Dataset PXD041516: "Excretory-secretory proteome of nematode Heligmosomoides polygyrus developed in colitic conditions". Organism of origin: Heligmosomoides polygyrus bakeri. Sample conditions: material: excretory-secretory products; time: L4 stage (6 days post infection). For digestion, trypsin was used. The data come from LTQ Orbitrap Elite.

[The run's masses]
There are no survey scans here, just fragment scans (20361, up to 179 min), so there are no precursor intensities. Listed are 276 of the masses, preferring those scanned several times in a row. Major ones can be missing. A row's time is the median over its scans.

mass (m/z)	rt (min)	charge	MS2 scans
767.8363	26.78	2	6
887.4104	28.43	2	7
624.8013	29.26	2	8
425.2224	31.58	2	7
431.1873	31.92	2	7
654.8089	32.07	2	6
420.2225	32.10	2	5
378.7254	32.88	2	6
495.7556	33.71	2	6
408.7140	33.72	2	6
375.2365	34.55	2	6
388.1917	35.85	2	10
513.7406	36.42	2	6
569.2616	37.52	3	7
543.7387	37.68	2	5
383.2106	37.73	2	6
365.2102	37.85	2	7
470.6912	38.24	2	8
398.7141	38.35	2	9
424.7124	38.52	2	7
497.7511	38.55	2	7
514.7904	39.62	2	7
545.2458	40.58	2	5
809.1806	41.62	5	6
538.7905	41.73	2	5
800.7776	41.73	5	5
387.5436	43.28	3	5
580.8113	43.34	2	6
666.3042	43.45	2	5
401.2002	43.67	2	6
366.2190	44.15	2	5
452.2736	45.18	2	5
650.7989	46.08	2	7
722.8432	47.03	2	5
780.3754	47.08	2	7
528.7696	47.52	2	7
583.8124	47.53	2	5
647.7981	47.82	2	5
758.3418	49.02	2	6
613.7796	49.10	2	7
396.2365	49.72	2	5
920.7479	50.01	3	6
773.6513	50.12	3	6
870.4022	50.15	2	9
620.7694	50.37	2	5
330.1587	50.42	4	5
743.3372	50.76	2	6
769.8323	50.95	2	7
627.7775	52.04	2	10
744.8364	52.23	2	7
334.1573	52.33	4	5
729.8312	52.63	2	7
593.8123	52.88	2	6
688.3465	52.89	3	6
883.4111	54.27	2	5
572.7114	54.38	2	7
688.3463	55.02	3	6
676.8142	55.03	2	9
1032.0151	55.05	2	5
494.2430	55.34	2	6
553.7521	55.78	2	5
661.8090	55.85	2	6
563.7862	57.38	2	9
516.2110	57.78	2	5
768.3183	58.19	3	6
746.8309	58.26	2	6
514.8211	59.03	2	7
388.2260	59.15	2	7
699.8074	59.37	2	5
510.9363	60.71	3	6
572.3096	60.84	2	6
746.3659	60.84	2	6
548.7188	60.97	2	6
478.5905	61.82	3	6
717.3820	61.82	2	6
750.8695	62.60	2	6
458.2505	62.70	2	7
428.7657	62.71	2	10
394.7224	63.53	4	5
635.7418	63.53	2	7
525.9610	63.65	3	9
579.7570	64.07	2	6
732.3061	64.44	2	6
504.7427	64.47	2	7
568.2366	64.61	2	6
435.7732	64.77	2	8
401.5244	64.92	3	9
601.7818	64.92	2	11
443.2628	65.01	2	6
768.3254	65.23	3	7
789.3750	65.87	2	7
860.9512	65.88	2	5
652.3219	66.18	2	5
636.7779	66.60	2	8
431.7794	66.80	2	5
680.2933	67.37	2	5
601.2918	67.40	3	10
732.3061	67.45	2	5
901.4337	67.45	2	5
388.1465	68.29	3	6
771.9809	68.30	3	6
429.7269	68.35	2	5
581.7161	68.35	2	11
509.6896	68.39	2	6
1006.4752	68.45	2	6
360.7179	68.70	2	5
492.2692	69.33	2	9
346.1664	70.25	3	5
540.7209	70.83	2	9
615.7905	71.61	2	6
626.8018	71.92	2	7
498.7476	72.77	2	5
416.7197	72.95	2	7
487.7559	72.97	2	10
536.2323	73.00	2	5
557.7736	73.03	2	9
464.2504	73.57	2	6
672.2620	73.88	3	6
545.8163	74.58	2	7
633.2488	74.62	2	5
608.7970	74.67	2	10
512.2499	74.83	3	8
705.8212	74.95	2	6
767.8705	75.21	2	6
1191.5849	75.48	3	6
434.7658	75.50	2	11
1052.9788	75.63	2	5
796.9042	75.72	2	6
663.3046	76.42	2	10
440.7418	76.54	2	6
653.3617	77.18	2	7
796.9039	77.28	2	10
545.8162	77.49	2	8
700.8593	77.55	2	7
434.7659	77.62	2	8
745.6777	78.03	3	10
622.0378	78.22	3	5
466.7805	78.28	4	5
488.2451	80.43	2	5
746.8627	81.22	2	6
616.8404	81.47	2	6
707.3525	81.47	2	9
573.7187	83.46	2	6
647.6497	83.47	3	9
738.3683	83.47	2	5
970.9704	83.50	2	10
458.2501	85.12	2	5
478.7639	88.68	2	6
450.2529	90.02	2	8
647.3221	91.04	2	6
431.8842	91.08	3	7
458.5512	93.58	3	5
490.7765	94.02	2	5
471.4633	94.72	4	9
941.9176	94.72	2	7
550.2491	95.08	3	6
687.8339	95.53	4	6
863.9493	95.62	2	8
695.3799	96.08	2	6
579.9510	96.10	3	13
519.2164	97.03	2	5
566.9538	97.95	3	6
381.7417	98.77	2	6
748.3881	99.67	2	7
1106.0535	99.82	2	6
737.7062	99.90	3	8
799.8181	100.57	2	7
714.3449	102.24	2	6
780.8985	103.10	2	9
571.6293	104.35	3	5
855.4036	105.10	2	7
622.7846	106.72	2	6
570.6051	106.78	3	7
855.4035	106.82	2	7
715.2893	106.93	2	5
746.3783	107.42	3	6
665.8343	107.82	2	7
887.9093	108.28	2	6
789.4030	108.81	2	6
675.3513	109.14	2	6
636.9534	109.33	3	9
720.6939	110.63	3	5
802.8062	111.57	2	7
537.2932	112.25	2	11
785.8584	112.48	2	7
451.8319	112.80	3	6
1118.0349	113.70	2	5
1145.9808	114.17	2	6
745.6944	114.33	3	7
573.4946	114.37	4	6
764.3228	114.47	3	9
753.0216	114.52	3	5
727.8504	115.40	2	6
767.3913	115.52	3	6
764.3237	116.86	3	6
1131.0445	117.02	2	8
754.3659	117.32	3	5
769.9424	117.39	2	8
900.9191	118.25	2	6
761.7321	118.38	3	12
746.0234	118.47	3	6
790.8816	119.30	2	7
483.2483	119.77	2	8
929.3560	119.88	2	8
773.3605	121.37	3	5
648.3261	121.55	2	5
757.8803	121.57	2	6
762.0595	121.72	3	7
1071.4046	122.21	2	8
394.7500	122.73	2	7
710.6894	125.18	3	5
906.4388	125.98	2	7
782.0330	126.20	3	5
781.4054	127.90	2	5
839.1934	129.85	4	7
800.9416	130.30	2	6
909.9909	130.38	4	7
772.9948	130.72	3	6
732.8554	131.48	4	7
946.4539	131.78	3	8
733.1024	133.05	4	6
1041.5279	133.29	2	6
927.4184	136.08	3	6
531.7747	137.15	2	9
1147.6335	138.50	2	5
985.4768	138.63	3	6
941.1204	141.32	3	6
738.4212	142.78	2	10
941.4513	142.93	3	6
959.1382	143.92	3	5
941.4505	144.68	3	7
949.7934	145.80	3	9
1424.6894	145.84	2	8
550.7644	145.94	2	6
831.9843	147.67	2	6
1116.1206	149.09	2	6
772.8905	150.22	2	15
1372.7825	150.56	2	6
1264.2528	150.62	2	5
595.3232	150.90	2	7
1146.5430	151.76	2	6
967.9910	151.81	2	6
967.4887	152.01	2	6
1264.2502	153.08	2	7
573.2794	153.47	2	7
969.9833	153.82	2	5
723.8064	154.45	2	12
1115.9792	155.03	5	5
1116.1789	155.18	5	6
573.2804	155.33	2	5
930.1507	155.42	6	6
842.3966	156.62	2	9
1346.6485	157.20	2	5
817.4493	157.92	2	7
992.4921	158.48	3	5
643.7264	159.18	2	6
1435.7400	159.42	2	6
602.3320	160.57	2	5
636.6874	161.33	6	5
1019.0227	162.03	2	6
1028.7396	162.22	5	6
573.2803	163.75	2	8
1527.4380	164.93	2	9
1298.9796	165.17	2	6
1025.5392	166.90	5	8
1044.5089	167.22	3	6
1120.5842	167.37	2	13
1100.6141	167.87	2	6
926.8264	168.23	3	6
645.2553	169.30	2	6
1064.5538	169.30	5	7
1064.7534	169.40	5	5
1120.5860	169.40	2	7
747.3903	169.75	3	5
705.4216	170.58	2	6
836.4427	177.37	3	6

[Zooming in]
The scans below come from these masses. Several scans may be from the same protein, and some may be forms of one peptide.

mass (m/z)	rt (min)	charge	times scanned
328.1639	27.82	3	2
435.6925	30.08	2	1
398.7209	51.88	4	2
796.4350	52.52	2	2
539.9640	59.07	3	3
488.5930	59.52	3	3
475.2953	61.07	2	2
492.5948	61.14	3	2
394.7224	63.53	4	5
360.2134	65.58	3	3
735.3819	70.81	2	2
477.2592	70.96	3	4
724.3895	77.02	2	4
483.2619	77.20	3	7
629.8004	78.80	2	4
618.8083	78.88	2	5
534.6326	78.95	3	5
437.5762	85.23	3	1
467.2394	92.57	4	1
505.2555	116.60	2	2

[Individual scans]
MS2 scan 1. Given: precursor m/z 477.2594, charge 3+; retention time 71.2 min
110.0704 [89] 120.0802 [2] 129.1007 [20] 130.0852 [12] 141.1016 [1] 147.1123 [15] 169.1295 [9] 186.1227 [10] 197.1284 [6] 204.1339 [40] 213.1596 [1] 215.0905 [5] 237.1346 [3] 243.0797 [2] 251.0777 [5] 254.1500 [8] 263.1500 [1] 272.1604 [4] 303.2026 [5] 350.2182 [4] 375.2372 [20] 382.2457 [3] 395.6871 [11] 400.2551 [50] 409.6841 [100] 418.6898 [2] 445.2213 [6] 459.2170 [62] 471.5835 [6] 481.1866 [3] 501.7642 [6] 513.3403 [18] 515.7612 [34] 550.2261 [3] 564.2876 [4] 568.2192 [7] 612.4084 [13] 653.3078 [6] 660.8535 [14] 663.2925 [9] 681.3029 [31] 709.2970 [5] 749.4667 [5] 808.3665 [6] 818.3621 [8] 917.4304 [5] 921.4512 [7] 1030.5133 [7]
Peptide matches:
* HT(-h2o)MESLHVIPVGK, 0.55
* HTME(-h2o)SLHVIPVGK, 0.20
* HTMES(-h2o)LHVIPVGK, 0.10
The site of the modification is ambiguous.
Annotation, assuming the first:
110.07  immonium H
129.10  y(1)-H2O
130.09  y(1)-NH3
147.11  y(1)
186.12  y(2)-H2O
197.13  PV internal
204.13  y(2)
213.16  VI internal
237.13  HV internal
254.15  PVG internal
303.20  y(3)
350.22  LHV internal
375.24  y(7)²⁺
382.25  y(4)-H2O
400.26  y(4)
409.68  b(7)²⁺
459.22  b(8)²⁺
471.58  precursor-NH3³⁺
481.19  b(4)
513.34  y(5)
515.76  b(9)²⁺
564.29  b(10)²⁺
568.22  b(5)
612.41  y(6)
653.31  a(6)
663.29  b(6)-H2O
681.30  b(6)
749.47  y(7)
818.36  b(7)
917.43  b(8)
1030.51  b(9)

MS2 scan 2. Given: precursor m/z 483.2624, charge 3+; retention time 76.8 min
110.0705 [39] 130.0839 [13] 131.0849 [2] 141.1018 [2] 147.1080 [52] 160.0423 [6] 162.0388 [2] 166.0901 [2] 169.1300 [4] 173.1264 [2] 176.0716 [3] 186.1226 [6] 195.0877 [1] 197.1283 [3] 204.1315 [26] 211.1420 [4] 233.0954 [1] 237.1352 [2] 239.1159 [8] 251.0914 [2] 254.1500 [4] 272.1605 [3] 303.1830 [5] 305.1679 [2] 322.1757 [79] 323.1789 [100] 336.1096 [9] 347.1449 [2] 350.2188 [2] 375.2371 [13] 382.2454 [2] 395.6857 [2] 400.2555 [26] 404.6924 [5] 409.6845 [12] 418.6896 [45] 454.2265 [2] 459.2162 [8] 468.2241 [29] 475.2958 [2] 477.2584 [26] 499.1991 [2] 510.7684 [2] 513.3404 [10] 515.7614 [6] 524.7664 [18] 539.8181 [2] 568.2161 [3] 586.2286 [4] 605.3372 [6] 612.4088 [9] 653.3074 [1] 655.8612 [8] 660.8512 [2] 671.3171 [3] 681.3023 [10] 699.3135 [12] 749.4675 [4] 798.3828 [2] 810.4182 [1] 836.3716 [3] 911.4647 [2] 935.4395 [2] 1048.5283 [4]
Peptide matches:
* HTMESLHVIPVGK, 0.99
Annotation:
110.07  immonium H
130.08  y(1)-NH3
186.12  y(2)-H2O
197.13  PV internal
204.13  y(2)
211.14  IP internal
233.10  TM internal
237.14  HV internal
239.12  b(2)
254.15  PVG internal
350.22  LHV internal
375.24  y(7)²⁺
382.25  y(4)-H2O
400.26  y(4)
409.68  b(7)-H2O²⁺
418.69  b(7)²⁺
459.22  b(8)-H2O²⁺
468.22  b(8)²⁺
475.30  y(9)²⁺
477.26  precursor-H2O³⁺
499.20  b(4)
513.34  y(5)
515.76  b(9)-H2O²⁺
524.77  b(9)²⁺
539.82  y(10)²⁺
568.22  b(5)-H2O
586.23  b(5)
605.34  y(11)²⁺
612.41  y(6)
655.86  y(12)²⁺
671.32  a(6)
681.30  b(6)-H2O
699.31  b(6)
749.47  y(7)
836.37  b(7)
935.44  b(8)
1048.53  b(9)

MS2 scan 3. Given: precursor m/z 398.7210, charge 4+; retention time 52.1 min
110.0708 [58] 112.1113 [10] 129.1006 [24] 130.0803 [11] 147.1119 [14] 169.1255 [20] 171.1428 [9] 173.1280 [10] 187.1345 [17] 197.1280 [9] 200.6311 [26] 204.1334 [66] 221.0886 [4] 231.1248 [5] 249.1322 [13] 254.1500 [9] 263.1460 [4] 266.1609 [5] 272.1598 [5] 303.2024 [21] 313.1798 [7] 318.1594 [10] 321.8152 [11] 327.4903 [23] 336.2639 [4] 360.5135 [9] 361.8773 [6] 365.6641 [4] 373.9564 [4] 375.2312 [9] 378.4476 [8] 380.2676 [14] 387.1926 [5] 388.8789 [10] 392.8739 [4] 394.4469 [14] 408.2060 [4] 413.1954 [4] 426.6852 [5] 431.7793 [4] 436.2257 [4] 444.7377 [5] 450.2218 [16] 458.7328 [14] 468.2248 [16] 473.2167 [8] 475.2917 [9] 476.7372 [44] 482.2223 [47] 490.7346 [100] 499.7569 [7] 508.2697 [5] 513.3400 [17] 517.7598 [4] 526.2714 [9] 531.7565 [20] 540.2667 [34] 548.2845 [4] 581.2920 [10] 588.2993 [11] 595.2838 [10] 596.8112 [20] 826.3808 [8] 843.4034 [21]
Compared with scan 2, this peptide measures about 144.09 Da heavier. Recurring here: scan 2's y(2), y(5), y(7)²⁺ and y(9)²⁺. Shifted by that mass, divided by the ion's charge: that scan's b(6) to 843.40 (b(7) here), b(7)²⁺ to 490.73 (b(8)²⁺ here), b(8)²⁺ to 540.27 (b(9)²⁺ here), b(9)²⁺ to 596.81 (b(10)²⁺ here).
Peptide matches:
* KHTM(ox)ESLHVIPVGK, 0.99
Annotation:
110.07  immonium H
129.10  y(1)-H2O
147.11  y(1)
197.13  PV internal
200.63  y(4)²⁺
204.13  y(2)
249.13  b(2)-NH3
254.15  PVG internal
266.16  b(2)
303.20  y(3)
327.49  b(8)³⁺
360.51  b(9)³⁺
365.66  b(6)²⁺
375.23  y(7)²⁺
413.20  b(7)-H2O²⁺
431.78  y(8)²⁺
475.29  y(9)²⁺
482.22  b(8)-NH3²⁺
490.73  b(8)²⁺
513.34  y(5)
531.76  b(9)-NH3²⁺
540.27  b(9)²⁺
588.30  b(10)-NH3²⁺
596.81  b(10)²⁺
826.38  b(7)-NH3
843.40  b(7)

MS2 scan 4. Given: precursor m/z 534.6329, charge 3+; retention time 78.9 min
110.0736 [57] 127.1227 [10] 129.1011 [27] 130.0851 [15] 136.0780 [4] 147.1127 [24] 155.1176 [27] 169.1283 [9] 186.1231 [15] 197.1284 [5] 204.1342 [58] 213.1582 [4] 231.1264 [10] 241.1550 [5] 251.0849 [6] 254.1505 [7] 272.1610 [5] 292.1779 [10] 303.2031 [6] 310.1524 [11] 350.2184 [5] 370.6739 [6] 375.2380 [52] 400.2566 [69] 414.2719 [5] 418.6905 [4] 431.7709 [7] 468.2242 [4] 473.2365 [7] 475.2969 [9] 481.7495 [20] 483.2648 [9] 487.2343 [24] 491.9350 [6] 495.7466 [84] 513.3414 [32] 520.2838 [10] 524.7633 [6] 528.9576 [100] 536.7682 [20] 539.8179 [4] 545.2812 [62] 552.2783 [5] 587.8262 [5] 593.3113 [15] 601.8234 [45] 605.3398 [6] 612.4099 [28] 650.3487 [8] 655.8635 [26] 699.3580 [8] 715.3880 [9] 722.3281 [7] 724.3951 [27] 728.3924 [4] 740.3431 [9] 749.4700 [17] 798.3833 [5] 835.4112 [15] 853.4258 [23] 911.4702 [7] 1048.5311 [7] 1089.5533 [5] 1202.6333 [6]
Against scan 3, this peptide measures about 10.02 Da heavier. Shared peaks include scan 3's y(1), y(2), y(3), y(5), y(7)²⁺ and y(9)²⁺. Moved by the same mass, divided by the ion's charge: scan 3's b(6)²⁺ to 370.67, b(7) to 853.43, b(8)²⁺ to 495.75, b(9)²⁺ to 545.28, b(10)²⁺ to 601.82.
Peptide matches:
* (+26)-KHTMESLHVIPVGK, 0.85
Annotation:
110.07  immonium H
127.12  a(1)
129.10  y(1)-H2O
130.09  y(1)-NH3
147.11  y(1)
155.12  b(1)
186.12  y(2)-H2O
197.13  PV internal
204.13  y(2)
213.16  VI internal
254.15  PVG internal
292.18  b(2)
303.20  y(3)
350.22  LHV internal
370.67  b(6)²⁺
375.24  y(7)²⁺
400.26  y(4)
475.30  y(9)²⁺
483.26  y(13)³⁺
487.23  b(8)-NH3²⁺
495.75  b(8)²⁺
513.34  y(5)
528.96  precursor-NH3³⁺
536.77  b(9)-NH3²⁺
539.82  y(10)²⁺
545.28  b(9)²⁺
593.31  b(10)-NH3²⁺
601.82  b(10)²⁺
605.34  y(11)²⁺
612.41  y(6)
650.35  b(11)²⁺
655.86  y(12)²⁺
715.39  y(13)-H2O²⁺
722.33  b(6)-H2O
724.40  y(13)²⁺
728.39  b(13)²⁺
740.34  b(6)
749.47  y(7)
835.41  b(7)-H2O
853.43  b(7)
1089.55  b(9)
1202.63  b(10)

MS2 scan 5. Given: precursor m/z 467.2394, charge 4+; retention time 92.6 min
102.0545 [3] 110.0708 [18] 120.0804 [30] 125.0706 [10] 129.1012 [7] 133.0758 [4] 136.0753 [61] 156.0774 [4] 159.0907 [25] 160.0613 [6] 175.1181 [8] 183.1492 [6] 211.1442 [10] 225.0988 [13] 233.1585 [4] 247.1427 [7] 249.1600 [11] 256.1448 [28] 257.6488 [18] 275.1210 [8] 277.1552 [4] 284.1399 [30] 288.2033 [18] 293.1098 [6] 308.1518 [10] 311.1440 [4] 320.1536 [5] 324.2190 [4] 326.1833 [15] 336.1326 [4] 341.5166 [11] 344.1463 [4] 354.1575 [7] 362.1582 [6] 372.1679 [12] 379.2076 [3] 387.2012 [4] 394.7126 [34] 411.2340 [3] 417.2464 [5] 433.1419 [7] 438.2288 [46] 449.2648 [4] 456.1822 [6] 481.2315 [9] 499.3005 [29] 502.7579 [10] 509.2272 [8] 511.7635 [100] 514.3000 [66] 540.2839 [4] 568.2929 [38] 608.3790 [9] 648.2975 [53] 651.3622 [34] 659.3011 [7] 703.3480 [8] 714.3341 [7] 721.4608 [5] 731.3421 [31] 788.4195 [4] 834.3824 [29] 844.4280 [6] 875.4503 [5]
Peptide matches:
* KFYEYLFSHHPELR, 0.99
Annotation:
102.05  immonium E
110.07  immonium H
120.08  immonium F
136.08  immonium Y
175.12  y(1)
225.10  SH internal
249.16  YL-CO internal
277.16  YL internal
288.20  y(2)
326.18  y(5)²⁺
344.15  SHH-H2O internal
354.16  FSH-H2O internal
362.16  SHH internal
372.17  FSH internal
379.21  y(9)³⁺
394.71  y(6)²⁺
417.25  y(3)
438.23  y(7)²⁺
502.76  y(8)-H2O²⁺
509.23  FSHH internal
511.76  y(8)²⁺
514.30  y(4)
651.36  y(5)
703.35  a(5)
731.34  b(5)
788.42  y(6)
844.43  b(6)
875.45  y(7)

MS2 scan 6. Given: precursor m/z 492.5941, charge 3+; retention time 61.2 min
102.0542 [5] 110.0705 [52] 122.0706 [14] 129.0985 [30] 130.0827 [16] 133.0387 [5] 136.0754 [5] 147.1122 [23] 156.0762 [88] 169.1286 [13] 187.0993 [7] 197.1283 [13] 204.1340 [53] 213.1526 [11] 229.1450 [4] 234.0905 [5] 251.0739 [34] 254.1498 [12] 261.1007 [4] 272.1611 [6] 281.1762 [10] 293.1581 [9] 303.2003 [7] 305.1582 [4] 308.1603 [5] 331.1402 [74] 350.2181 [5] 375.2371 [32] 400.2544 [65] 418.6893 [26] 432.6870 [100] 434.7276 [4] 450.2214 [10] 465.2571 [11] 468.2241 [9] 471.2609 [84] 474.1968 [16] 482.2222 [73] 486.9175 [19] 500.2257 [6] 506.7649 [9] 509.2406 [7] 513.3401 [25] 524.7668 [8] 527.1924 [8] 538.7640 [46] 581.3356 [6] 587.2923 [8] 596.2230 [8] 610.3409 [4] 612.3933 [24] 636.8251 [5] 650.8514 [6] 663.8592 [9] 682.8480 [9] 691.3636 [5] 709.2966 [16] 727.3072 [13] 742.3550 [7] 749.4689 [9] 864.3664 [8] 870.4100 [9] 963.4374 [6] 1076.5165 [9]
Against scan 2, the neutral mass is about 28.00 Da heavier. Shared peaks include scan 2's y(2), y(4), y(5), y(7) and y(7)²⁺. Moved by the same mass, divided by the ion's charge: that scan's b(4) to 527.19, b(6) to 727.31, b(7) to 864.37, b(7)²⁺ to 432.69, b(8) to 963.44.
Peptide matches:
* HT(fo)MESLHVIPVGK, 0.50
* (fo)-HTMESLHVIPVGK, 0.20
The site of the modification is ambiguous.
Annotation, assuming the first:
102.05  immonium E
110.07  immonium H
147.11  y(1)
197.13  PV internal
204.13  y(2)
254.15  PVG internal
303.20  y(3)
350.22  LHV internal
375.24  y(7)²⁺
400.25  y(4)
432.69  b(7)²⁺
482.22  b(8)²⁺
486.92  precursor-NH3³⁺
513.34  y(5)
527.19  b(4)
538.76  b(9)²⁺
587.29  b(10)²⁺
636.83  b(11)²⁺
709.30  b(6)-H2O
727.31  b(6)
749.47  y(7)
864.37  b(7)
963.44  b(8)
1076.52  b(9)

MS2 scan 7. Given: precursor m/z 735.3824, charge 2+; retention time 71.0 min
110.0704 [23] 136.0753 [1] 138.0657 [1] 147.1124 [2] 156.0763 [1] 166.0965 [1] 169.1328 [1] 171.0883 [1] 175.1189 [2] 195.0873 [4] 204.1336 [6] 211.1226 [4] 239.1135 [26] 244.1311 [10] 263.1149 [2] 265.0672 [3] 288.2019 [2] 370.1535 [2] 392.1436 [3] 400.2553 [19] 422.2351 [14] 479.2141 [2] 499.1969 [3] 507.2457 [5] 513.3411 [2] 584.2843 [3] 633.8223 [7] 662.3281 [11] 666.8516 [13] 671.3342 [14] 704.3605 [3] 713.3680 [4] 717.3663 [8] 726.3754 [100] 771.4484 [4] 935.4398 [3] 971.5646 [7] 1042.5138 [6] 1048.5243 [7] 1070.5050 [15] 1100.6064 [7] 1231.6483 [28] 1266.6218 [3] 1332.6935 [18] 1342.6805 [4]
Peptide matches: no confident match

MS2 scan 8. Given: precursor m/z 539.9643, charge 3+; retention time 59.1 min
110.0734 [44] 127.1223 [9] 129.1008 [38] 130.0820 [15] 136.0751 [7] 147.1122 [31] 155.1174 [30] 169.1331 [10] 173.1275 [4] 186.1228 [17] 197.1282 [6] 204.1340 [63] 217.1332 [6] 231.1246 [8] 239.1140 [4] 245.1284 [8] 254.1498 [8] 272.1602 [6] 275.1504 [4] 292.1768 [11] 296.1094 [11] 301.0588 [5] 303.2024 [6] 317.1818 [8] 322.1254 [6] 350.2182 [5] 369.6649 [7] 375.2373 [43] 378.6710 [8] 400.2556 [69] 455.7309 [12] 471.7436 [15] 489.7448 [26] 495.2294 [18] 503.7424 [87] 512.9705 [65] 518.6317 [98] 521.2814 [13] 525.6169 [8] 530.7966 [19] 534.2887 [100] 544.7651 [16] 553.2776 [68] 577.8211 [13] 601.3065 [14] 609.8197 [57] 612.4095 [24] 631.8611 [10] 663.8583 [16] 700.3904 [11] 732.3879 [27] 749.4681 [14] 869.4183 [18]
Relative to scan 4, this peptide measures about 15.99 Da heavier. Recurring here: that scan's b(2), y(1), y(2), y(3), y(4), y(6), y(7) and y(7)²⁺. Shifted by that mass, divided by the ion's charge: scan 4's b(6)²⁺ to 378.67, b(7) to 869.42, b(8)²⁺ to 503.74, b(9)²⁺ to 553.28, b(10)²⁺ to 609.82.
Peptide matches:
* (+26)-KHTM(ox)ESLHVIPVGK, 0.90
Annotation:
110.07  immonium H
127.12  a(1)
129.10  y(1)-H2O
147.11  y(1)
155.12  b(1)
169.13  PV-CO internal
186.12  y(2)-H2O
197.13  PV internal
204.13  y(2)
239.11  HT internal
254.15  PVG internal
275.15  b(2)-NH3
292.18  b(2)
303.20  y(3)
350.22  LHV internal
369.66  b(6)-H2O²⁺
375.24  y(7)²⁺
378.67  b(6)²⁺
400.26  y(4)
495.23  b(8)-NH3²⁺
503.74  b(8)²⁺
518.63  precursor-CH4SO³⁺
534.29  precursor-NH3³⁺
544.77  b(9)-NH3²⁺
553.28  b(9)²⁺
601.31  b(10)-NH3²⁺
609.82  b(10)²⁺
612.41  y(6)
631.86  y(12)-CH4SO²⁺
663.86  y(12)²⁺
700.39  y(13)-CH4SO²⁺
732.39  y(13)²⁺
749.47  y(7)
869.42  b(7)

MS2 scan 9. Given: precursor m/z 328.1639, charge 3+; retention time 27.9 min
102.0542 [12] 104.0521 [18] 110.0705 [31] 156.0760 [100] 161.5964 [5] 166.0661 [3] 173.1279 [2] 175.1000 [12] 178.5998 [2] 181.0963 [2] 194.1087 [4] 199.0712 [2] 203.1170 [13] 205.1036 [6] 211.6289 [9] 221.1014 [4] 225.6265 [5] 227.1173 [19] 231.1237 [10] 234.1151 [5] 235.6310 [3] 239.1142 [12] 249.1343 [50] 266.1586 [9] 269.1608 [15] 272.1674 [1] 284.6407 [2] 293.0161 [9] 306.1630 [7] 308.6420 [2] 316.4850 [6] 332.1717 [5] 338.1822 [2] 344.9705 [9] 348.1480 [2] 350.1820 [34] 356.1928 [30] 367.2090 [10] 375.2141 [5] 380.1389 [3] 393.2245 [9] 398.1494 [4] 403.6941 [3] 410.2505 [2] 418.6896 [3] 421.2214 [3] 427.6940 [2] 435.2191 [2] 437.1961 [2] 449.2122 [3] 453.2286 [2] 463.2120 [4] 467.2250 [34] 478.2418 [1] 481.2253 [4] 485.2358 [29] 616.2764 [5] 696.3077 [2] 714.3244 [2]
Peptide matches:
* KHTMESLH, 0.99
Annotation:
102.05  immonium E
104.05  immonium M
110.07  immonium H
156.08  y(1)
175.10  b(3)-H2O²⁺
178.60  y(3)²⁺
221.10  HT-H2O internal
234.12  y(4)-H2O²⁺
239.11  HT internal
249.13  b(2)-NH3
266.16  b(2)
269.16  y(2)
308.64  y(5)²⁺
338.18  y(3)-H2O
350.18  b(3)-NH3
356.19  y(3)
367.21  b(3)
418.69  y(7)-H2O²⁺
427.69  y(7)²⁺
467.23  y(4)-H2O
481.23  b(4)-NH3
485.24  y(4)
616.28  y(5)
696.31  b(6)-H2O
714.32  b(6)

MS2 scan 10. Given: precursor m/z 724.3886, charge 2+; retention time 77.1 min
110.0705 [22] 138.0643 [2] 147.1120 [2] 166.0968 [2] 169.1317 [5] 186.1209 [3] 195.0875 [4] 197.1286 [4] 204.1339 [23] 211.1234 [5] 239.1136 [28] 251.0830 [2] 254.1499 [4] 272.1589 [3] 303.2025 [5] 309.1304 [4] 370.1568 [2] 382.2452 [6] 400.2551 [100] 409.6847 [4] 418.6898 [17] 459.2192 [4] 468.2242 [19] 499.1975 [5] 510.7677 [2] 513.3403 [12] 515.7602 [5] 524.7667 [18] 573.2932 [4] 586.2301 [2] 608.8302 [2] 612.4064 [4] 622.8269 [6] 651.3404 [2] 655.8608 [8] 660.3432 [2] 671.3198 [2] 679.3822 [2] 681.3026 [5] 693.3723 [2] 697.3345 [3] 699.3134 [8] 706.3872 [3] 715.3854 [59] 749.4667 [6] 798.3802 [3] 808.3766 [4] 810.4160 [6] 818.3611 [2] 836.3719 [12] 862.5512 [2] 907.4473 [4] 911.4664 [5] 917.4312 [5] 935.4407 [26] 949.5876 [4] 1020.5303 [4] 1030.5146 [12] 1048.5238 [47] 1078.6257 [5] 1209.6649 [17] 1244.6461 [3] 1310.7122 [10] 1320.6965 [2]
Same neutral mass as scan 2, in a different charge state and at about the same time. The peaks in common include scan 2's b(9), b(9)²⁺, y(2), y(4), y(5), y(6), y(7) and y(12)²⁺.
Peptide matches:
* HTMESLHVIPVGK, 0.99
Annotation:
110.07  immonium H
147.11  y(1)
169.13  PV-CO internal
197.13  PV internal
204.13  y(2)
239.11  b(2)
254.15  PVG internal
303.20  y(3)
370.16  b(3)
382.25  y(4)-H2O
400.26  y(4)
409.68  b(7)-H2O²⁺
418.69  b(7)²⁺
459.22  b(8)-H2O²⁺
468.22  b(8)²⁺
499.20  b(4)
513.34  y(5)
515.76  b(9)-H2O²⁺
524.77  b(9)²⁺
573.29  b(10)²⁺
586.23  b(5)
612.41  y(6)
622.83  b(11)²⁺
651.34  b(12)²⁺
655.86  y(12)²⁺
671.32  a(6)
681.30  b(6)-H2O
699.31  b(6)
715.39  precursor-H2O²⁺
749.47  y(7)
808.38  a(7)
818.36  b(7)-H2O
836.37  b(7)
862.55  y(8)
907.45  a(8)
917.43  b(8)-H2O
935.44  b(8)
949.59  y(9)
1020.53  a(9)
1030.51  b(9)-H2O
1048.52  b(9)
1078.63  y(10)
1209.66  y(11)
1244.65  b(11)
1310.71  y(12)

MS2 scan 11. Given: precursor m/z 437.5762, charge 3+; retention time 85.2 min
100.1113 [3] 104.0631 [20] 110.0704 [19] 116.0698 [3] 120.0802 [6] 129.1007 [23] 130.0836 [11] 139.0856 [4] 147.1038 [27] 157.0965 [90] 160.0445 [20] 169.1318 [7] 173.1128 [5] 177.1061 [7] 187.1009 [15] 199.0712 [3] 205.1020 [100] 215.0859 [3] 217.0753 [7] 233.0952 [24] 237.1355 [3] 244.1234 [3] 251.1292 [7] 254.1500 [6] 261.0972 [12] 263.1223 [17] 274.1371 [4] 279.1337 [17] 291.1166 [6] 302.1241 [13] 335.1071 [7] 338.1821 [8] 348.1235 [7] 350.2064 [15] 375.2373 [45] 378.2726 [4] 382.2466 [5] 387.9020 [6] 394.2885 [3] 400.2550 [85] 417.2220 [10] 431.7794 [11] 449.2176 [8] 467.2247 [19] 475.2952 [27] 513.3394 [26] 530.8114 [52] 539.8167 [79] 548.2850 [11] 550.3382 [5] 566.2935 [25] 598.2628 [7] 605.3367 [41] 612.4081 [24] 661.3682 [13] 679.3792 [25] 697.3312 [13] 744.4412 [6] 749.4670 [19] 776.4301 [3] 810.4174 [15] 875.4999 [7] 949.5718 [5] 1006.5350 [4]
Relative to scan 10, this peptide measures about 137.06 Da lighter. Shared peaks include scan 10's y(4), y(5), y(6) and y(7). Moved by the same mass: scan 10's b(3) to 233.10 (b(2) here).
Peptide matches:
* TMESLHVIPVGK, 0.99
Annotation:
110.07  immonium H
129.10  y(1)-H2O
157.10  VG internal
205.10  a(2)
215.09  b(2)-H2O
233.10  b(2)
237.14  HV internal
254.15  PVG internal
338.18  SLH internal
348.12  MES internal
375.24  y(7)²⁺
382.25  y(4)-H2O
400.26  y(4)
431.78  y(8)²⁺
467.22  ESLH internal
475.30  y(9)²⁺
513.34  y(5)
530.81  y(10)-H2O²⁺
539.82  y(10)²⁺
605.34  y(11)²⁺
612.41  y(6)
749.47  y(7)

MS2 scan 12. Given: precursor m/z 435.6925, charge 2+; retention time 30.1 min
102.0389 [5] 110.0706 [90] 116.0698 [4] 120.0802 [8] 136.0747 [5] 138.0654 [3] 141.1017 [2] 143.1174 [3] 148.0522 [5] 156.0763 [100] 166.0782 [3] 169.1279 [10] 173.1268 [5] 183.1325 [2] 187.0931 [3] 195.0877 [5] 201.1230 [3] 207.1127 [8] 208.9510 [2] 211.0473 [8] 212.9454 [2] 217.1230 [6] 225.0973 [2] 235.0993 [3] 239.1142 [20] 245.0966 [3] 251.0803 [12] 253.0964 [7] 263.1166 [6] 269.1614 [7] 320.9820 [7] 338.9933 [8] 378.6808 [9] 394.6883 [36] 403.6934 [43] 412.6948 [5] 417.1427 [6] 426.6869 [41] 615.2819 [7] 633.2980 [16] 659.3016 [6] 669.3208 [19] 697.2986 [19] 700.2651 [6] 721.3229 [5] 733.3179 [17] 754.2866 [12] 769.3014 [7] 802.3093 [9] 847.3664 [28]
Peptide matches:
* HTM(ox)ESLH, 0.95
Annotation:
110.07  immonium H
138.07  y(1)-H2O
156.08  y(1)
173.13  SL-CO internal
201.12  SL internal
239.11  b(2)
269.16  y(2)
403.69  precursor-CH4SO²⁺
426.69  precursor-H2O²⁺
669.32  y(6)-CH4SO
697.30  b(6)-H2O
733.32  y(6)

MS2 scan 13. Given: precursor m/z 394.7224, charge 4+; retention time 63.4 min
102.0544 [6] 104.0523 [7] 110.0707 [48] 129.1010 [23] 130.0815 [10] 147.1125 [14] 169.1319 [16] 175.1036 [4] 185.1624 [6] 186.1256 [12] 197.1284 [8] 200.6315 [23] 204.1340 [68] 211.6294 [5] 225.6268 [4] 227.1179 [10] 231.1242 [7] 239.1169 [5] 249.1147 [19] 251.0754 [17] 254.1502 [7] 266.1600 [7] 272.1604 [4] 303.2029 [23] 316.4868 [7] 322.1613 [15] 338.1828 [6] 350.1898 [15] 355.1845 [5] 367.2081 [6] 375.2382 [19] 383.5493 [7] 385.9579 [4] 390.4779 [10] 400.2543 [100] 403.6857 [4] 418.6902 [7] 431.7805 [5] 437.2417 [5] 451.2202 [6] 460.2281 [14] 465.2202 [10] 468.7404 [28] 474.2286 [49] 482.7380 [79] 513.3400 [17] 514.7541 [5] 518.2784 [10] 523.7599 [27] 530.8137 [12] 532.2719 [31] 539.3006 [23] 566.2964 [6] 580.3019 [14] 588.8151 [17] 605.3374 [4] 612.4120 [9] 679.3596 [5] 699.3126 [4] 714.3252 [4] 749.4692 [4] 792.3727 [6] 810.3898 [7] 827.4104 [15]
Relative to scan 3, this peptide measures about 15.99 Da lighter. Shared peaks include that scan's b(2), y(1), y(2), y(3), y(4)²⁺, y(5), y(7)²⁺ and y(8)²⁺. Moved by the same mass, divided by the ion's charge: scan 3's b(7) to 827.41, b(8)²⁺ to 482.74, b(8)³⁺ to 322.16, b(9)²⁺ to 532.27, b(9)³⁺ to 355.18.
Peptide matches:
* KHTMESLHVIPVGK, 0.99
Annotation:
102.05  immonium E
104.05  immonium M
110.07  immonium H
129.10  y(1)-H2O
147.11  y(1)
169.13  PV-CO internal
175.10  b(3)-H2O²⁺
186.13  y(2)-H2O
197.13  PV internal
200.63  y(4)²⁺
204.13  y(2)
254.15  PVG internal
266.16  b(2)
303.20  y(3)
322.16  b(8)³⁺
338.18  SLH internal
355.18  b(9)³⁺
367.21  b(3)
375.24  y(7)²⁺
400.25  y(4)
431.78  y(8)²⁺
474.23  b(8)-NH3²⁺
482.74  b(8)²⁺
513.34  y(5)
523.76  b(9)-NH3²⁺
530.81  y(10)-H2O²⁺
532.27  b(9)²⁺
580.30  b(10)-NH3²⁺
588.82  b(10)²⁺
605.34  y(11)²⁺
612.41  y(6)
714.33  b(6)
749.47  y(7)
810.39  b(7)-NH3
827.41  b(7)

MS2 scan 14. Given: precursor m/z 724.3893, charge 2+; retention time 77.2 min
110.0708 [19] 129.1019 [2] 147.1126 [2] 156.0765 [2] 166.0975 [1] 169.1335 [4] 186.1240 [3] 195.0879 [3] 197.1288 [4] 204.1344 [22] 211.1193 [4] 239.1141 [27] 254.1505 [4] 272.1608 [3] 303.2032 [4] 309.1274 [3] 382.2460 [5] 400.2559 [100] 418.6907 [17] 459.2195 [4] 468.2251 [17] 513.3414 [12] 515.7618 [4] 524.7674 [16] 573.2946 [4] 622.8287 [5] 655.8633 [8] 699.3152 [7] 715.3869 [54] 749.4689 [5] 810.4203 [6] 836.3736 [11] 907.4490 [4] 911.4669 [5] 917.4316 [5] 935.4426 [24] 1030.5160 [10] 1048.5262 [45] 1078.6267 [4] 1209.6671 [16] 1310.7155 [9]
Same neutral mass as scan 2, at another charge and at about the same time. Shared peaks include that scan's b(8)²⁺, b(9), b(9)²⁺, y(2), y(4), y(5), y(7) and y(12)²⁺.
Peptide matches:
* HTMESLHVIPVGK, 0.99
Annotation:
110.07  immonium H
129.10  y(1)-H2O
147.11  y(1)
169.13  PV-CO internal
186.12  y(2)-H2O
197.13  PV internal
204.13  y(2)
211.12  a(2)
239.11  b(2)
254.15  PVG internal
303.20  y(3)
382.25  y(4)-H2O
400.26  y(4)
418.69  b(7)²⁺
459.22  b(8)-H2O²⁺
468.23  b(8)²⁺
513.34  y(5)
515.76  b(9)-H2O²⁺
524.77  b(9)²⁺
573.29  b(10)²⁺
622.83  b(11)²⁺
655.86  y(12)²⁺
699.32  b(6)
715.39  precursor-H2O²⁺
749.47  y(7)
836.37  b(7)
907.45  a(8)
917.43  b(8)-H2O
935.44  b(8)
1030.52  b(9)-H2O
1048.53  b(9)
1078.63  y(10)
1209.67  y(11)
1310.72  y(12)

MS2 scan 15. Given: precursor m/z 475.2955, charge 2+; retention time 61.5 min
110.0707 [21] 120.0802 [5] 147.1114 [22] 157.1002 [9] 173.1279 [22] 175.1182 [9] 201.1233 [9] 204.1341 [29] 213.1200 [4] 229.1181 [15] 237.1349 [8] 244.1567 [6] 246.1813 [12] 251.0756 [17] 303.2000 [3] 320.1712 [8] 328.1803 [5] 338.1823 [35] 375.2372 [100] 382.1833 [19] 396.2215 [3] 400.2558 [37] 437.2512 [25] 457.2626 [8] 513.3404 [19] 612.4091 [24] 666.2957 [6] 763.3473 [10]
Against scan 11, this peptide measures about 361.13 Da lighter. Recurring here: scan 11's y(4), y(5), y(6) and y(7)²⁺.
Peptide matches:
* SLHVIPVGK, 0.99
Annotation:
110.07  immonium H
147.11  y(1)
173.13  a(2)
201.12  b(2)
204.13  y(2)
237.13  HV internal
303.20  y(3)
320.17  b(3)-H2O
338.18  b(3)
375.24  y(7)²⁺
400.26  y(4)
437.25  b(4)
513.34  y(5)
612.41  y(6)

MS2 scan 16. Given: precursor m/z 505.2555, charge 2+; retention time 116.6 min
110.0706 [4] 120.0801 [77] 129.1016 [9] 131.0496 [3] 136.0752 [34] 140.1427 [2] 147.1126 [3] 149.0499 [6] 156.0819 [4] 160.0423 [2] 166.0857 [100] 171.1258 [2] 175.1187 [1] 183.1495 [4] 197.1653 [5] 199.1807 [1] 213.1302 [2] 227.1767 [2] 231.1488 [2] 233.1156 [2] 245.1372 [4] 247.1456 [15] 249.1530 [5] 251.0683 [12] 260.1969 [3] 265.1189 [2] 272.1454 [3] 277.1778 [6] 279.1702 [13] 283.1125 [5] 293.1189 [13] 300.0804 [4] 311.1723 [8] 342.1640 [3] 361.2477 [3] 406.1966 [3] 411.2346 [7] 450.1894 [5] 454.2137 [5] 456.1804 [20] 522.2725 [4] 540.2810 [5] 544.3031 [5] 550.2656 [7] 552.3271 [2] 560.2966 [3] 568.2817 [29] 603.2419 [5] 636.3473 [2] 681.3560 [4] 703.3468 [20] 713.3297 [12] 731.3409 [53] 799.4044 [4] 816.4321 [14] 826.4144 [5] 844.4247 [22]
Peptide matches:
* KFYEYLF, 0.75
Annotation:
120.08  immonium F
136.08  immonium Y
166.09  y(1)
279.17  y(2)
406.20  EYL internal
411.23  a(3)
456.18  YEY internal
540.28  a(4)
550.27  b(4)-H2O
568.28  b(4)
603.24  FYEY internal
703.35  a(5)
713.33  b(5)-H2O
731.34  b(5)
816.43  a(6)
826.41  b(6)-H2O
844.42  b(6)

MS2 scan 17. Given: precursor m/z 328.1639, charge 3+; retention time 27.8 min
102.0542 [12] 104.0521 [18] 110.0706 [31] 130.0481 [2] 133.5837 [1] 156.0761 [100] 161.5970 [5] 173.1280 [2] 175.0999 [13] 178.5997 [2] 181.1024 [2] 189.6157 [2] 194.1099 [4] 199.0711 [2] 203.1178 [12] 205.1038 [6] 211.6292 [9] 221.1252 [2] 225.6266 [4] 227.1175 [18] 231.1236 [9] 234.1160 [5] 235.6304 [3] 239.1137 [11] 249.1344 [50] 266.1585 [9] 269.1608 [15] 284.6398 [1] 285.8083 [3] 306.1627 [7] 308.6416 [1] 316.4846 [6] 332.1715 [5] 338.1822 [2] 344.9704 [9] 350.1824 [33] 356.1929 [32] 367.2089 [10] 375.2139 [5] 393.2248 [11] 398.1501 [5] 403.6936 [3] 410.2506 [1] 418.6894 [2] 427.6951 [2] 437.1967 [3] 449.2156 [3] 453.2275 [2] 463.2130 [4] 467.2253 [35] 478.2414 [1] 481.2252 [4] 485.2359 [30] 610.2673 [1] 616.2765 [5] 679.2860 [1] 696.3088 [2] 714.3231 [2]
Same precursor as scan 9 and at about the same time. Shared peaks include scan 9's y(1), y(2), y(3), y(3)²⁺, y(4), y(5), y(5)²⁺ and y(7)²⁺.
Peptide matches:
* KHTMESLH, 0.99
Annotation:
102.05  immonium E
104.05  immonium M
110.07  immonium H
133.58  b(2)²⁺
156.08  y(1)
175.10  b(3)-H2O²⁺
178.60  y(3)²⁺
234.12  y(4)-H2O²⁺
239.11  HT internal
249.13  b(2)-NH3
266.16  b(2)
269.16  y(2)
308.64  y(5)²⁺
338.18  y(3)-H2O
350.18  b(3)-NH3
356.19  y(3)
367.21  b(3)
418.69  y(7)-H2O²⁺
427.70  y(7)²⁺
467.23  y(4)-H2O
481.23  b(4)-NH3
485.24  y(4)
610.27  b(5)-NH3
616.28  y(5)
696.31  b(6)-H2O
714.32  b(6)

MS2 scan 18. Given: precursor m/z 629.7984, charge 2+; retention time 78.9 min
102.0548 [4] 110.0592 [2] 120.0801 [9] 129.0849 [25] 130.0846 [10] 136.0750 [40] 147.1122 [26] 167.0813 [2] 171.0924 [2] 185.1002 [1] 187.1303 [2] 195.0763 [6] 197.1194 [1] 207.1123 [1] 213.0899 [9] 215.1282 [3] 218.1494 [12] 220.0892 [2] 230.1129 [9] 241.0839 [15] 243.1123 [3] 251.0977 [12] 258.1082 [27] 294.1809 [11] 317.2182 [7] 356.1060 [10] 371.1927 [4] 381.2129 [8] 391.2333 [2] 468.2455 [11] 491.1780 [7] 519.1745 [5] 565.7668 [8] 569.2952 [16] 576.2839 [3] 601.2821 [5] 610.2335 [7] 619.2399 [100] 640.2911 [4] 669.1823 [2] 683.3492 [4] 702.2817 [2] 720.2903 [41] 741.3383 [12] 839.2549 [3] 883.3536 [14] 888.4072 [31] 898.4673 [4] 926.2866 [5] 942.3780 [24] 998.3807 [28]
Peptide matches:
* GAEIFTADDVAK + a sodium ion in place of a proton (+21.982 Da) (site open), 0.90
Annotation:
102.05  immonium E
120.08  immonium F
130.08  y(1)-NH3
147.11  y(1)
218.15  y(2)
230.11  a(3)
258.11  b(3)
317.22  y(3)
371.19  b(4)
565.77  y(10)²⁺
640.29  y(6)
741.34  y(7)
888.41  y(8)
942.38  b(9)

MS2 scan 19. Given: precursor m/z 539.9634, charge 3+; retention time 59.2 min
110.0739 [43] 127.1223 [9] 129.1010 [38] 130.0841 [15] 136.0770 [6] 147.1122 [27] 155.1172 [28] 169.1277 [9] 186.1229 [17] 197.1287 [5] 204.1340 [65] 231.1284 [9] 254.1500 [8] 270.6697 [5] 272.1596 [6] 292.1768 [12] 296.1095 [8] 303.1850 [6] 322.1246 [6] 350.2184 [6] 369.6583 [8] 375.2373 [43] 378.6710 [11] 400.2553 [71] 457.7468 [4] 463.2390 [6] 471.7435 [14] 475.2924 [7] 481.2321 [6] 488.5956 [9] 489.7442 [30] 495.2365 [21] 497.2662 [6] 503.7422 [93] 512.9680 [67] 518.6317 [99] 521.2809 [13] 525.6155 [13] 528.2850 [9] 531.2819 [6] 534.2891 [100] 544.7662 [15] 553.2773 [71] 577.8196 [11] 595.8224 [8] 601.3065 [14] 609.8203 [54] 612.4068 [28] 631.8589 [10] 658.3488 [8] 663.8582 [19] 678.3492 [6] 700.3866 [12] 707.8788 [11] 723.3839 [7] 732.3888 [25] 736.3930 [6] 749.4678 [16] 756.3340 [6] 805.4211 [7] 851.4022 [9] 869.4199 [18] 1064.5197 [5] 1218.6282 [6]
The same precursor as scan 8 and at about the same time. Recurring here: scan 8's y(1), y(2), y(4), y(6), y(7), y(7)²⁺, y(12)²⁺ and y(13)²⁺.
Peptide matches:
* (+26)-KHTM(ox)ESLHVIPVGK, 0.85
Annotation:
127.12  a(1)
129.10  y(1)-H2O
130.08  y(1)-NH3
147.11  y(1)
155.12  b(1)
186.12  y(2)-H2O
197.13  PV internal
204.13  y(2)
254.15  PVG internal
292.18  b(2)
350.22  LHV internal
375.24  y(7)²⁺
378.67  b(6)²⁺
400.26  y(4)
475.29  y(9)²⁺
488.60  y(13)³⁺
503.74  b(8)²⁺
518.63  precursor-CH4SO³⁺
534.29  precursor-NH3³⁺
544.77  b(9)-NH3²⁺
553.28  b(9)²⁺
601.31  b(10)-NH3²⁺
609.82  b(10)²⁺
612.41  y(6)
631.86  y(12)-CH4SO²⁺
658.35  b(11)²⁺
663.86  y(12)²⁺
700.39  y(13)-CH4SO²⁺
707.88  b(12)²⁺
723.38  y(13)-H2O²⁺
732.39  y(13)²⁺
736.39  b(13)²⁺
749.47  y(7)
756.33  b(6)
805.42  b(7)-CH4SO
851.40  b(7)-H2O
869.42  b(7)
1218.63  b(10)

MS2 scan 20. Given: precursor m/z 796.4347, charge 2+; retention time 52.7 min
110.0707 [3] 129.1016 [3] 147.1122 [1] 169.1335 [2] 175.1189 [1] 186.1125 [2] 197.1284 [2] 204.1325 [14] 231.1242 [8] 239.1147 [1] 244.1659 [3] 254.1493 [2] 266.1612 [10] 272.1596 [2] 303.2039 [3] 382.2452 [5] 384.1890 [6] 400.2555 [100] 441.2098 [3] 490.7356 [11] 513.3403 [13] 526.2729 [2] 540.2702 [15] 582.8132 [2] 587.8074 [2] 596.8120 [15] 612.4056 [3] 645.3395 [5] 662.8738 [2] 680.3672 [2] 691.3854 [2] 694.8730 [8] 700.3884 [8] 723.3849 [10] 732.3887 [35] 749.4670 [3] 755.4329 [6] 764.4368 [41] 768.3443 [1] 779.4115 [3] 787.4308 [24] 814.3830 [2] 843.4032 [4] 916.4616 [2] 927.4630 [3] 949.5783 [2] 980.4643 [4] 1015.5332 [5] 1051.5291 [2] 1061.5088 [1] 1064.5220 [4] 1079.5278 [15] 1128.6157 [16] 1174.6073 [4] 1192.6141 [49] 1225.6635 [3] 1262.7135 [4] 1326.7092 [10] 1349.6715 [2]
Same neutral mass as scan 3, in a different charge state. Recurring here: scan 3's b(7), b(8)²⁺, b(9)²⁺, b(10)²⁺, y(1), y(2), y(3) and y(5).
Peptide matches:
* KHTM(ox)ESLHVIPVGK, 0.99
Annotation:
110.07  immonium H
129.10  y(1)-H2O
147.11  y(1)
169.13  PV-CO internal
197.13  PV internal
204.13  y(2)
239.11  HT internal
254.15  PVG internal
266.16  b(2)
303.20  y(3)
382.25  y(4)-H2O
400.26  y(4)
490.74  b(8)²⁺
513.34  y(5)
540.27  b(9)²⁺
587.81  b(10)-H2O²⁺
596.81  b(10)²⁺
612.41  y(6)
645.34  b(11)²⁺
694.87  b(12)²⁺
700.39  y(13)-CH4SO²⁺
723.38  b(13)²⁺
732.39  y(13)²⁺
749.47  y(7)
764.44  precursor-CH4SO²⁺
787.43  precursor-H2O²⁺
843.40  b(7)
916.46  b(8)-CH4SO
949.58  y(9)
980.46  b(8)
1015.53  b(9)-CH4SO
1051.53  a(9)
1079.53  b(9)
1128.62  b(10)-CH4SO
1174.61  b(10)-H2O
1192.61  b(10)
1225.66  y(11)
1262.71  y(12)-CH4SO
1326.71  y(12)

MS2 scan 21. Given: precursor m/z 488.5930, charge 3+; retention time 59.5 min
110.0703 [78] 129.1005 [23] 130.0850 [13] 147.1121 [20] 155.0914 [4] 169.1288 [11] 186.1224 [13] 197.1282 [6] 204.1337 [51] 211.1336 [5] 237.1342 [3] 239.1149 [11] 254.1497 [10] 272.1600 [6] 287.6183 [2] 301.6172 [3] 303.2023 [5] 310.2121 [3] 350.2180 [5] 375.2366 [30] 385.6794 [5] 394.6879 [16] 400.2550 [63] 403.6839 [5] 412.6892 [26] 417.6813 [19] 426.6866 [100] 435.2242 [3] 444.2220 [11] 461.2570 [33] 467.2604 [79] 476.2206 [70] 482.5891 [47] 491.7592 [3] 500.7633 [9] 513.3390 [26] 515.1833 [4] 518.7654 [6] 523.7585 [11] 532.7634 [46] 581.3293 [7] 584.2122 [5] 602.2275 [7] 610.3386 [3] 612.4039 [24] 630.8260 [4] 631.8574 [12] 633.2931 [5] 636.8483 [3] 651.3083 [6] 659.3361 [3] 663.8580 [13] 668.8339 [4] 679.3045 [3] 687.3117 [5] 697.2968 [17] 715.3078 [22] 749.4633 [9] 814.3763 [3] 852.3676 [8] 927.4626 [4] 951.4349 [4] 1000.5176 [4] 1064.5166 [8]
Relative to scan 2, the neutral mass is about 15.99 Da heavier. Shared peaks include that scan's b(2), y(2), y(4), y(5), y(6), y(7) and y(7)²⁺. Moved by the same mass, divided by the ion's charge: scan 2's b(5) to 602.23, b(6) to 715.31, b(7) to 852.37, b(7)²⁺ to 426.69, b(8) to 951.43.
Peptide matches:
* HTM(ox)ESLHVIPVGK, 0.99
Annotation:
110.07  immonium H
129.10  y(1)-H2O
130.09  y(1)-NH3
147.11  y(1)
186.12  y(2)-H2O
197.13  PV internal
204.13  y(2)
237.13  HV internal
239.11  b(2)
254.15  PVG internal
301.62  b(5)²⁺
303.20  y(3)
310.21  VIP internal
350.22  LHV internal
375.24  y(7)²⁺
400.26  y(4)
417.68  b(7)-H2O²⁺
426.69  b(7)²⁺
467.26  precursor-CH4SO³⁺
476.22  b(8)²⁺
482.59  precursor-H2O³⁺
513.34  y(5)
523.76  b(9)-H2O²⁺
532.76  b(9)²⁺
584.21  b(5)-H2O
602.23  b(5)
612.40  y(6)
630.83  b(11)²⁺
631.86  y(12)-CH4SO²⁺
651.31  b(6)-CH4SO
659.34  b(12)²⁺
663.86  y(12)²⁺
687.31  a(6)
697.30  b(6)-H2O
715.31  b(6)
749.46  y(7)
852.37  b(7)
951.43  b(8)
1000.52  b(9)-CH4SO
1064.52  b(9)

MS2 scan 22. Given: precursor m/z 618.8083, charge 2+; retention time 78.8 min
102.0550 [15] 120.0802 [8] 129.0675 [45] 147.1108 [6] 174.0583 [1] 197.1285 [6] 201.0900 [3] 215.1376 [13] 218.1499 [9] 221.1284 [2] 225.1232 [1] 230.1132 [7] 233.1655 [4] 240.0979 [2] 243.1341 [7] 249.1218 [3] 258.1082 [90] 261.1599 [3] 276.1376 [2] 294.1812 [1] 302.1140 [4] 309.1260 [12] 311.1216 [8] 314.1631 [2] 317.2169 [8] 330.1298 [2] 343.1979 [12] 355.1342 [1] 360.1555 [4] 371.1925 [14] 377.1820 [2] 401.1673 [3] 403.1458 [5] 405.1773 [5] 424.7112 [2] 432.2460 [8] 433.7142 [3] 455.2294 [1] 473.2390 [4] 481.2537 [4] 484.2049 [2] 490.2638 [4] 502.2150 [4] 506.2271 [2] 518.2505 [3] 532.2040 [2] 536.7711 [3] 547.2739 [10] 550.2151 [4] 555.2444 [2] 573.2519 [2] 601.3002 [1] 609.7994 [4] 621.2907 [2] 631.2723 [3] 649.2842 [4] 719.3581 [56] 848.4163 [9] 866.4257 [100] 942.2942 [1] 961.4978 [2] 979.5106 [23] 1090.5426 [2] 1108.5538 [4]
Against scan 18, this peptide measures about 21.98 Da lighter. The peaks in common include that scan's b(3), b(4), y(1), y(2) and y(3). Moved by the same mass: that scan's y(7) to 719.36, y(8) to 866.43.
Peptide matches:
* GAEIFTADDVAK, 0.99
Annotation:
102.06  immonium E
120.08  immonium F
129.07  b(2)
147.11  y(1)
215.14  EI-CO internal
218.15  y(2)
221.13  FT-CO internal
225.12  EI-H2O internal
230.11  a(3)
233.17  IF-CO internal
240.10  b(3)-H2O
243.13  EI internal
249.12  FT internal
258.11  b(3)
261.16  IF internal
317.22  y(3)
330.13  DDV internal
343.20  a(4)
371.19  b(4)
401.17  ADDV internal
403.15  TADD internal
424.71  y(8)-H2O²⁺
432.25  y(4)
433.71  y(8)²⁺
481.25  y(9)-H2O²⁺
490.26  y(9)²⁺
547.27  y(5)
601.30  b(6)-H2O
609.80  precursor-H2O²⁺
719.36  y(7)
848.42  y(8)-H2O
866.43  y(8)
961.50  y(9)-H2O
979.51  y(9)
1090.54  y(10)-H2O
1108.55  y(10)

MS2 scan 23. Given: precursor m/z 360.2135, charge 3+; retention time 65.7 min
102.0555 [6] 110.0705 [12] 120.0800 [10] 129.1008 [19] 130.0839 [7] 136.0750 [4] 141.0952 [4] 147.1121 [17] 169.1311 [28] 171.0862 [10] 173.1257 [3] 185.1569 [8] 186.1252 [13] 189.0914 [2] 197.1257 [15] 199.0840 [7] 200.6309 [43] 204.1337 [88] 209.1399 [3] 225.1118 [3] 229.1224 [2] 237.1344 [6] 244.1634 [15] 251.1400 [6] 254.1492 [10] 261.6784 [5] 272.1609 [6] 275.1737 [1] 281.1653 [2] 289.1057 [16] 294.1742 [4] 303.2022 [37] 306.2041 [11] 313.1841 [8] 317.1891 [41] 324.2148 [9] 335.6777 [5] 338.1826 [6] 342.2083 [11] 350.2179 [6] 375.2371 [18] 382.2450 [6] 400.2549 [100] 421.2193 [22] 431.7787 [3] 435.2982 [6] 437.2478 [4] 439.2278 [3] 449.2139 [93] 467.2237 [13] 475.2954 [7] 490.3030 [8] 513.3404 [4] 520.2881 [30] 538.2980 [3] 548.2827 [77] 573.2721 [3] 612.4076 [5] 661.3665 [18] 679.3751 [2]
Against scan 15, the neutral mass is about 129.04 Da heavier. Shared peaks include that scan's y(1), y(2), y(3), y(4), y(5), y(6) and y(7)²⁺. Moved by the same mass: scan 15's b(3) to 467.22 (b(4) here).
Peptide matches:
* ESLHVIPVGK, 0.99
Annotation:
102.06  a(1)
110.07  immonium H
129.10  y(1)-H2O
130.08  y(1)-NH3
147.11  y(1)
186.13  y(2)-H2O
200.63  y(4)²⁺
204.13  y(2)
209.14  HV-CO internal
225.11  b(4)-H2O²⁺
237.13  HV internal
254.15  PVG internal
303.20  y(3)
338.18  SLH internal
350.22  LHV internal
375.24  y(7)²⁺
382.25  y(4)-H2O
400.25  y(4)
431.78  y(8)²⁺
437.25  SLHV internal
439.23  a(4)
449.21  b(4)-H2O
467.22  b(4)
475.30  y(9)²⁺
513.34  y(5)
548.28  b(5)-H2O
612.41  y(6)
661.37  b(6)-H2O
679.38  b(6)

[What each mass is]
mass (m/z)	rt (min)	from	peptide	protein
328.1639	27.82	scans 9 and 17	KHTMESLH	GLOBIN domain-containing protein (A0A183FC19)
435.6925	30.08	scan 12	HTM(ox)ESLH	GLOBIN domain-containing protein (A0A183FC19)
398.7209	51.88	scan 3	KHTM(ox)ESLHVIPVGK	GLOBIN domain-containing protein (A0A183FC19)
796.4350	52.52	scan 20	KHTM(ox)ESLHVIPVGK	GLOBIN domain-containing protein (A0A183FC19)
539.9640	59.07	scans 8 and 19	(+26)-KHTM(ox)ESLHVIPVGK	GLOBIN domain-containing protein (A0A183FC19)
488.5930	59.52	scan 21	HTM(ox)ESLHVIPVGK	GLOBIN domain-containing protein (A0A183FC19)
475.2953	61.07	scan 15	SLHVIPVGK	GLOBIN domain-containing protein (A0A183FC19)
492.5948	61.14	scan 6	HT(fo)MESLHVIPVGK (uncertain)	GLOBIN domain-containing protein (A0A183FC19), if the peptide is right
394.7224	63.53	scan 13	KHTMESLHVIPVGK	GLOBIN domain-containing protein (A0A183FC19)
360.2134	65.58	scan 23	ESLHVIPVGK	GLOBIN domain-containing protein (A0A183FC19)
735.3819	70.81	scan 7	unlabelled	-
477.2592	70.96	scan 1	HT(-h2o)MESLHVIPVGK (site uncertain)	GLOBIN domain-containing protein (A0A183FC19)
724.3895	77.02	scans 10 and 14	HTMESLHVIPVGK	GLOBIN domain-containing protein (A0A183FC19)
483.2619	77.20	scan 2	HTMESLHVIPVGK	GLOBIN domain-containing protein (A0A183FC19)
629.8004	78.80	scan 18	GAEIFTADDVAK and a sodium ion in place of a proton (+21.982 Da), position not fixed by the fragments	a variant or close relative of GLOBIN domain-containing protein (A0A183FC19)
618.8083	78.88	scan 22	GAEIFTADDVAK	a variant or close relative of GLOBIN domain-containing protein (A0A183FC19)
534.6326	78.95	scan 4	(+26)-KHTMESLHVIPVGK	GLOBIN domain-containing protein (A0A183FC19)
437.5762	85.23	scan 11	TMESLHVIPVGK	GLOBIN domain-containing protein (A0A183FC19)
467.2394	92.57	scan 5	KFYEYLFSHHPELR	GLOBIN domain-containing protein (A0A183FC19)
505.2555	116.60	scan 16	KFYEYLF (uncertain)	GLOBIN domain-containing protein (A0A183FC19), if the peptide is right

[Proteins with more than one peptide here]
- Scans 1, 2, 3, 4, 5, 8, 9, 10, 11, 12, 13, 14, 15, 17, 18, 19, 20, 21, 22 and 23: 9 peptides of GLOBIN domain-containing protein (HPBE_LOCUS3712, A0A183FC19) or of its close relatives. Scans 6 and 16 may belong here too.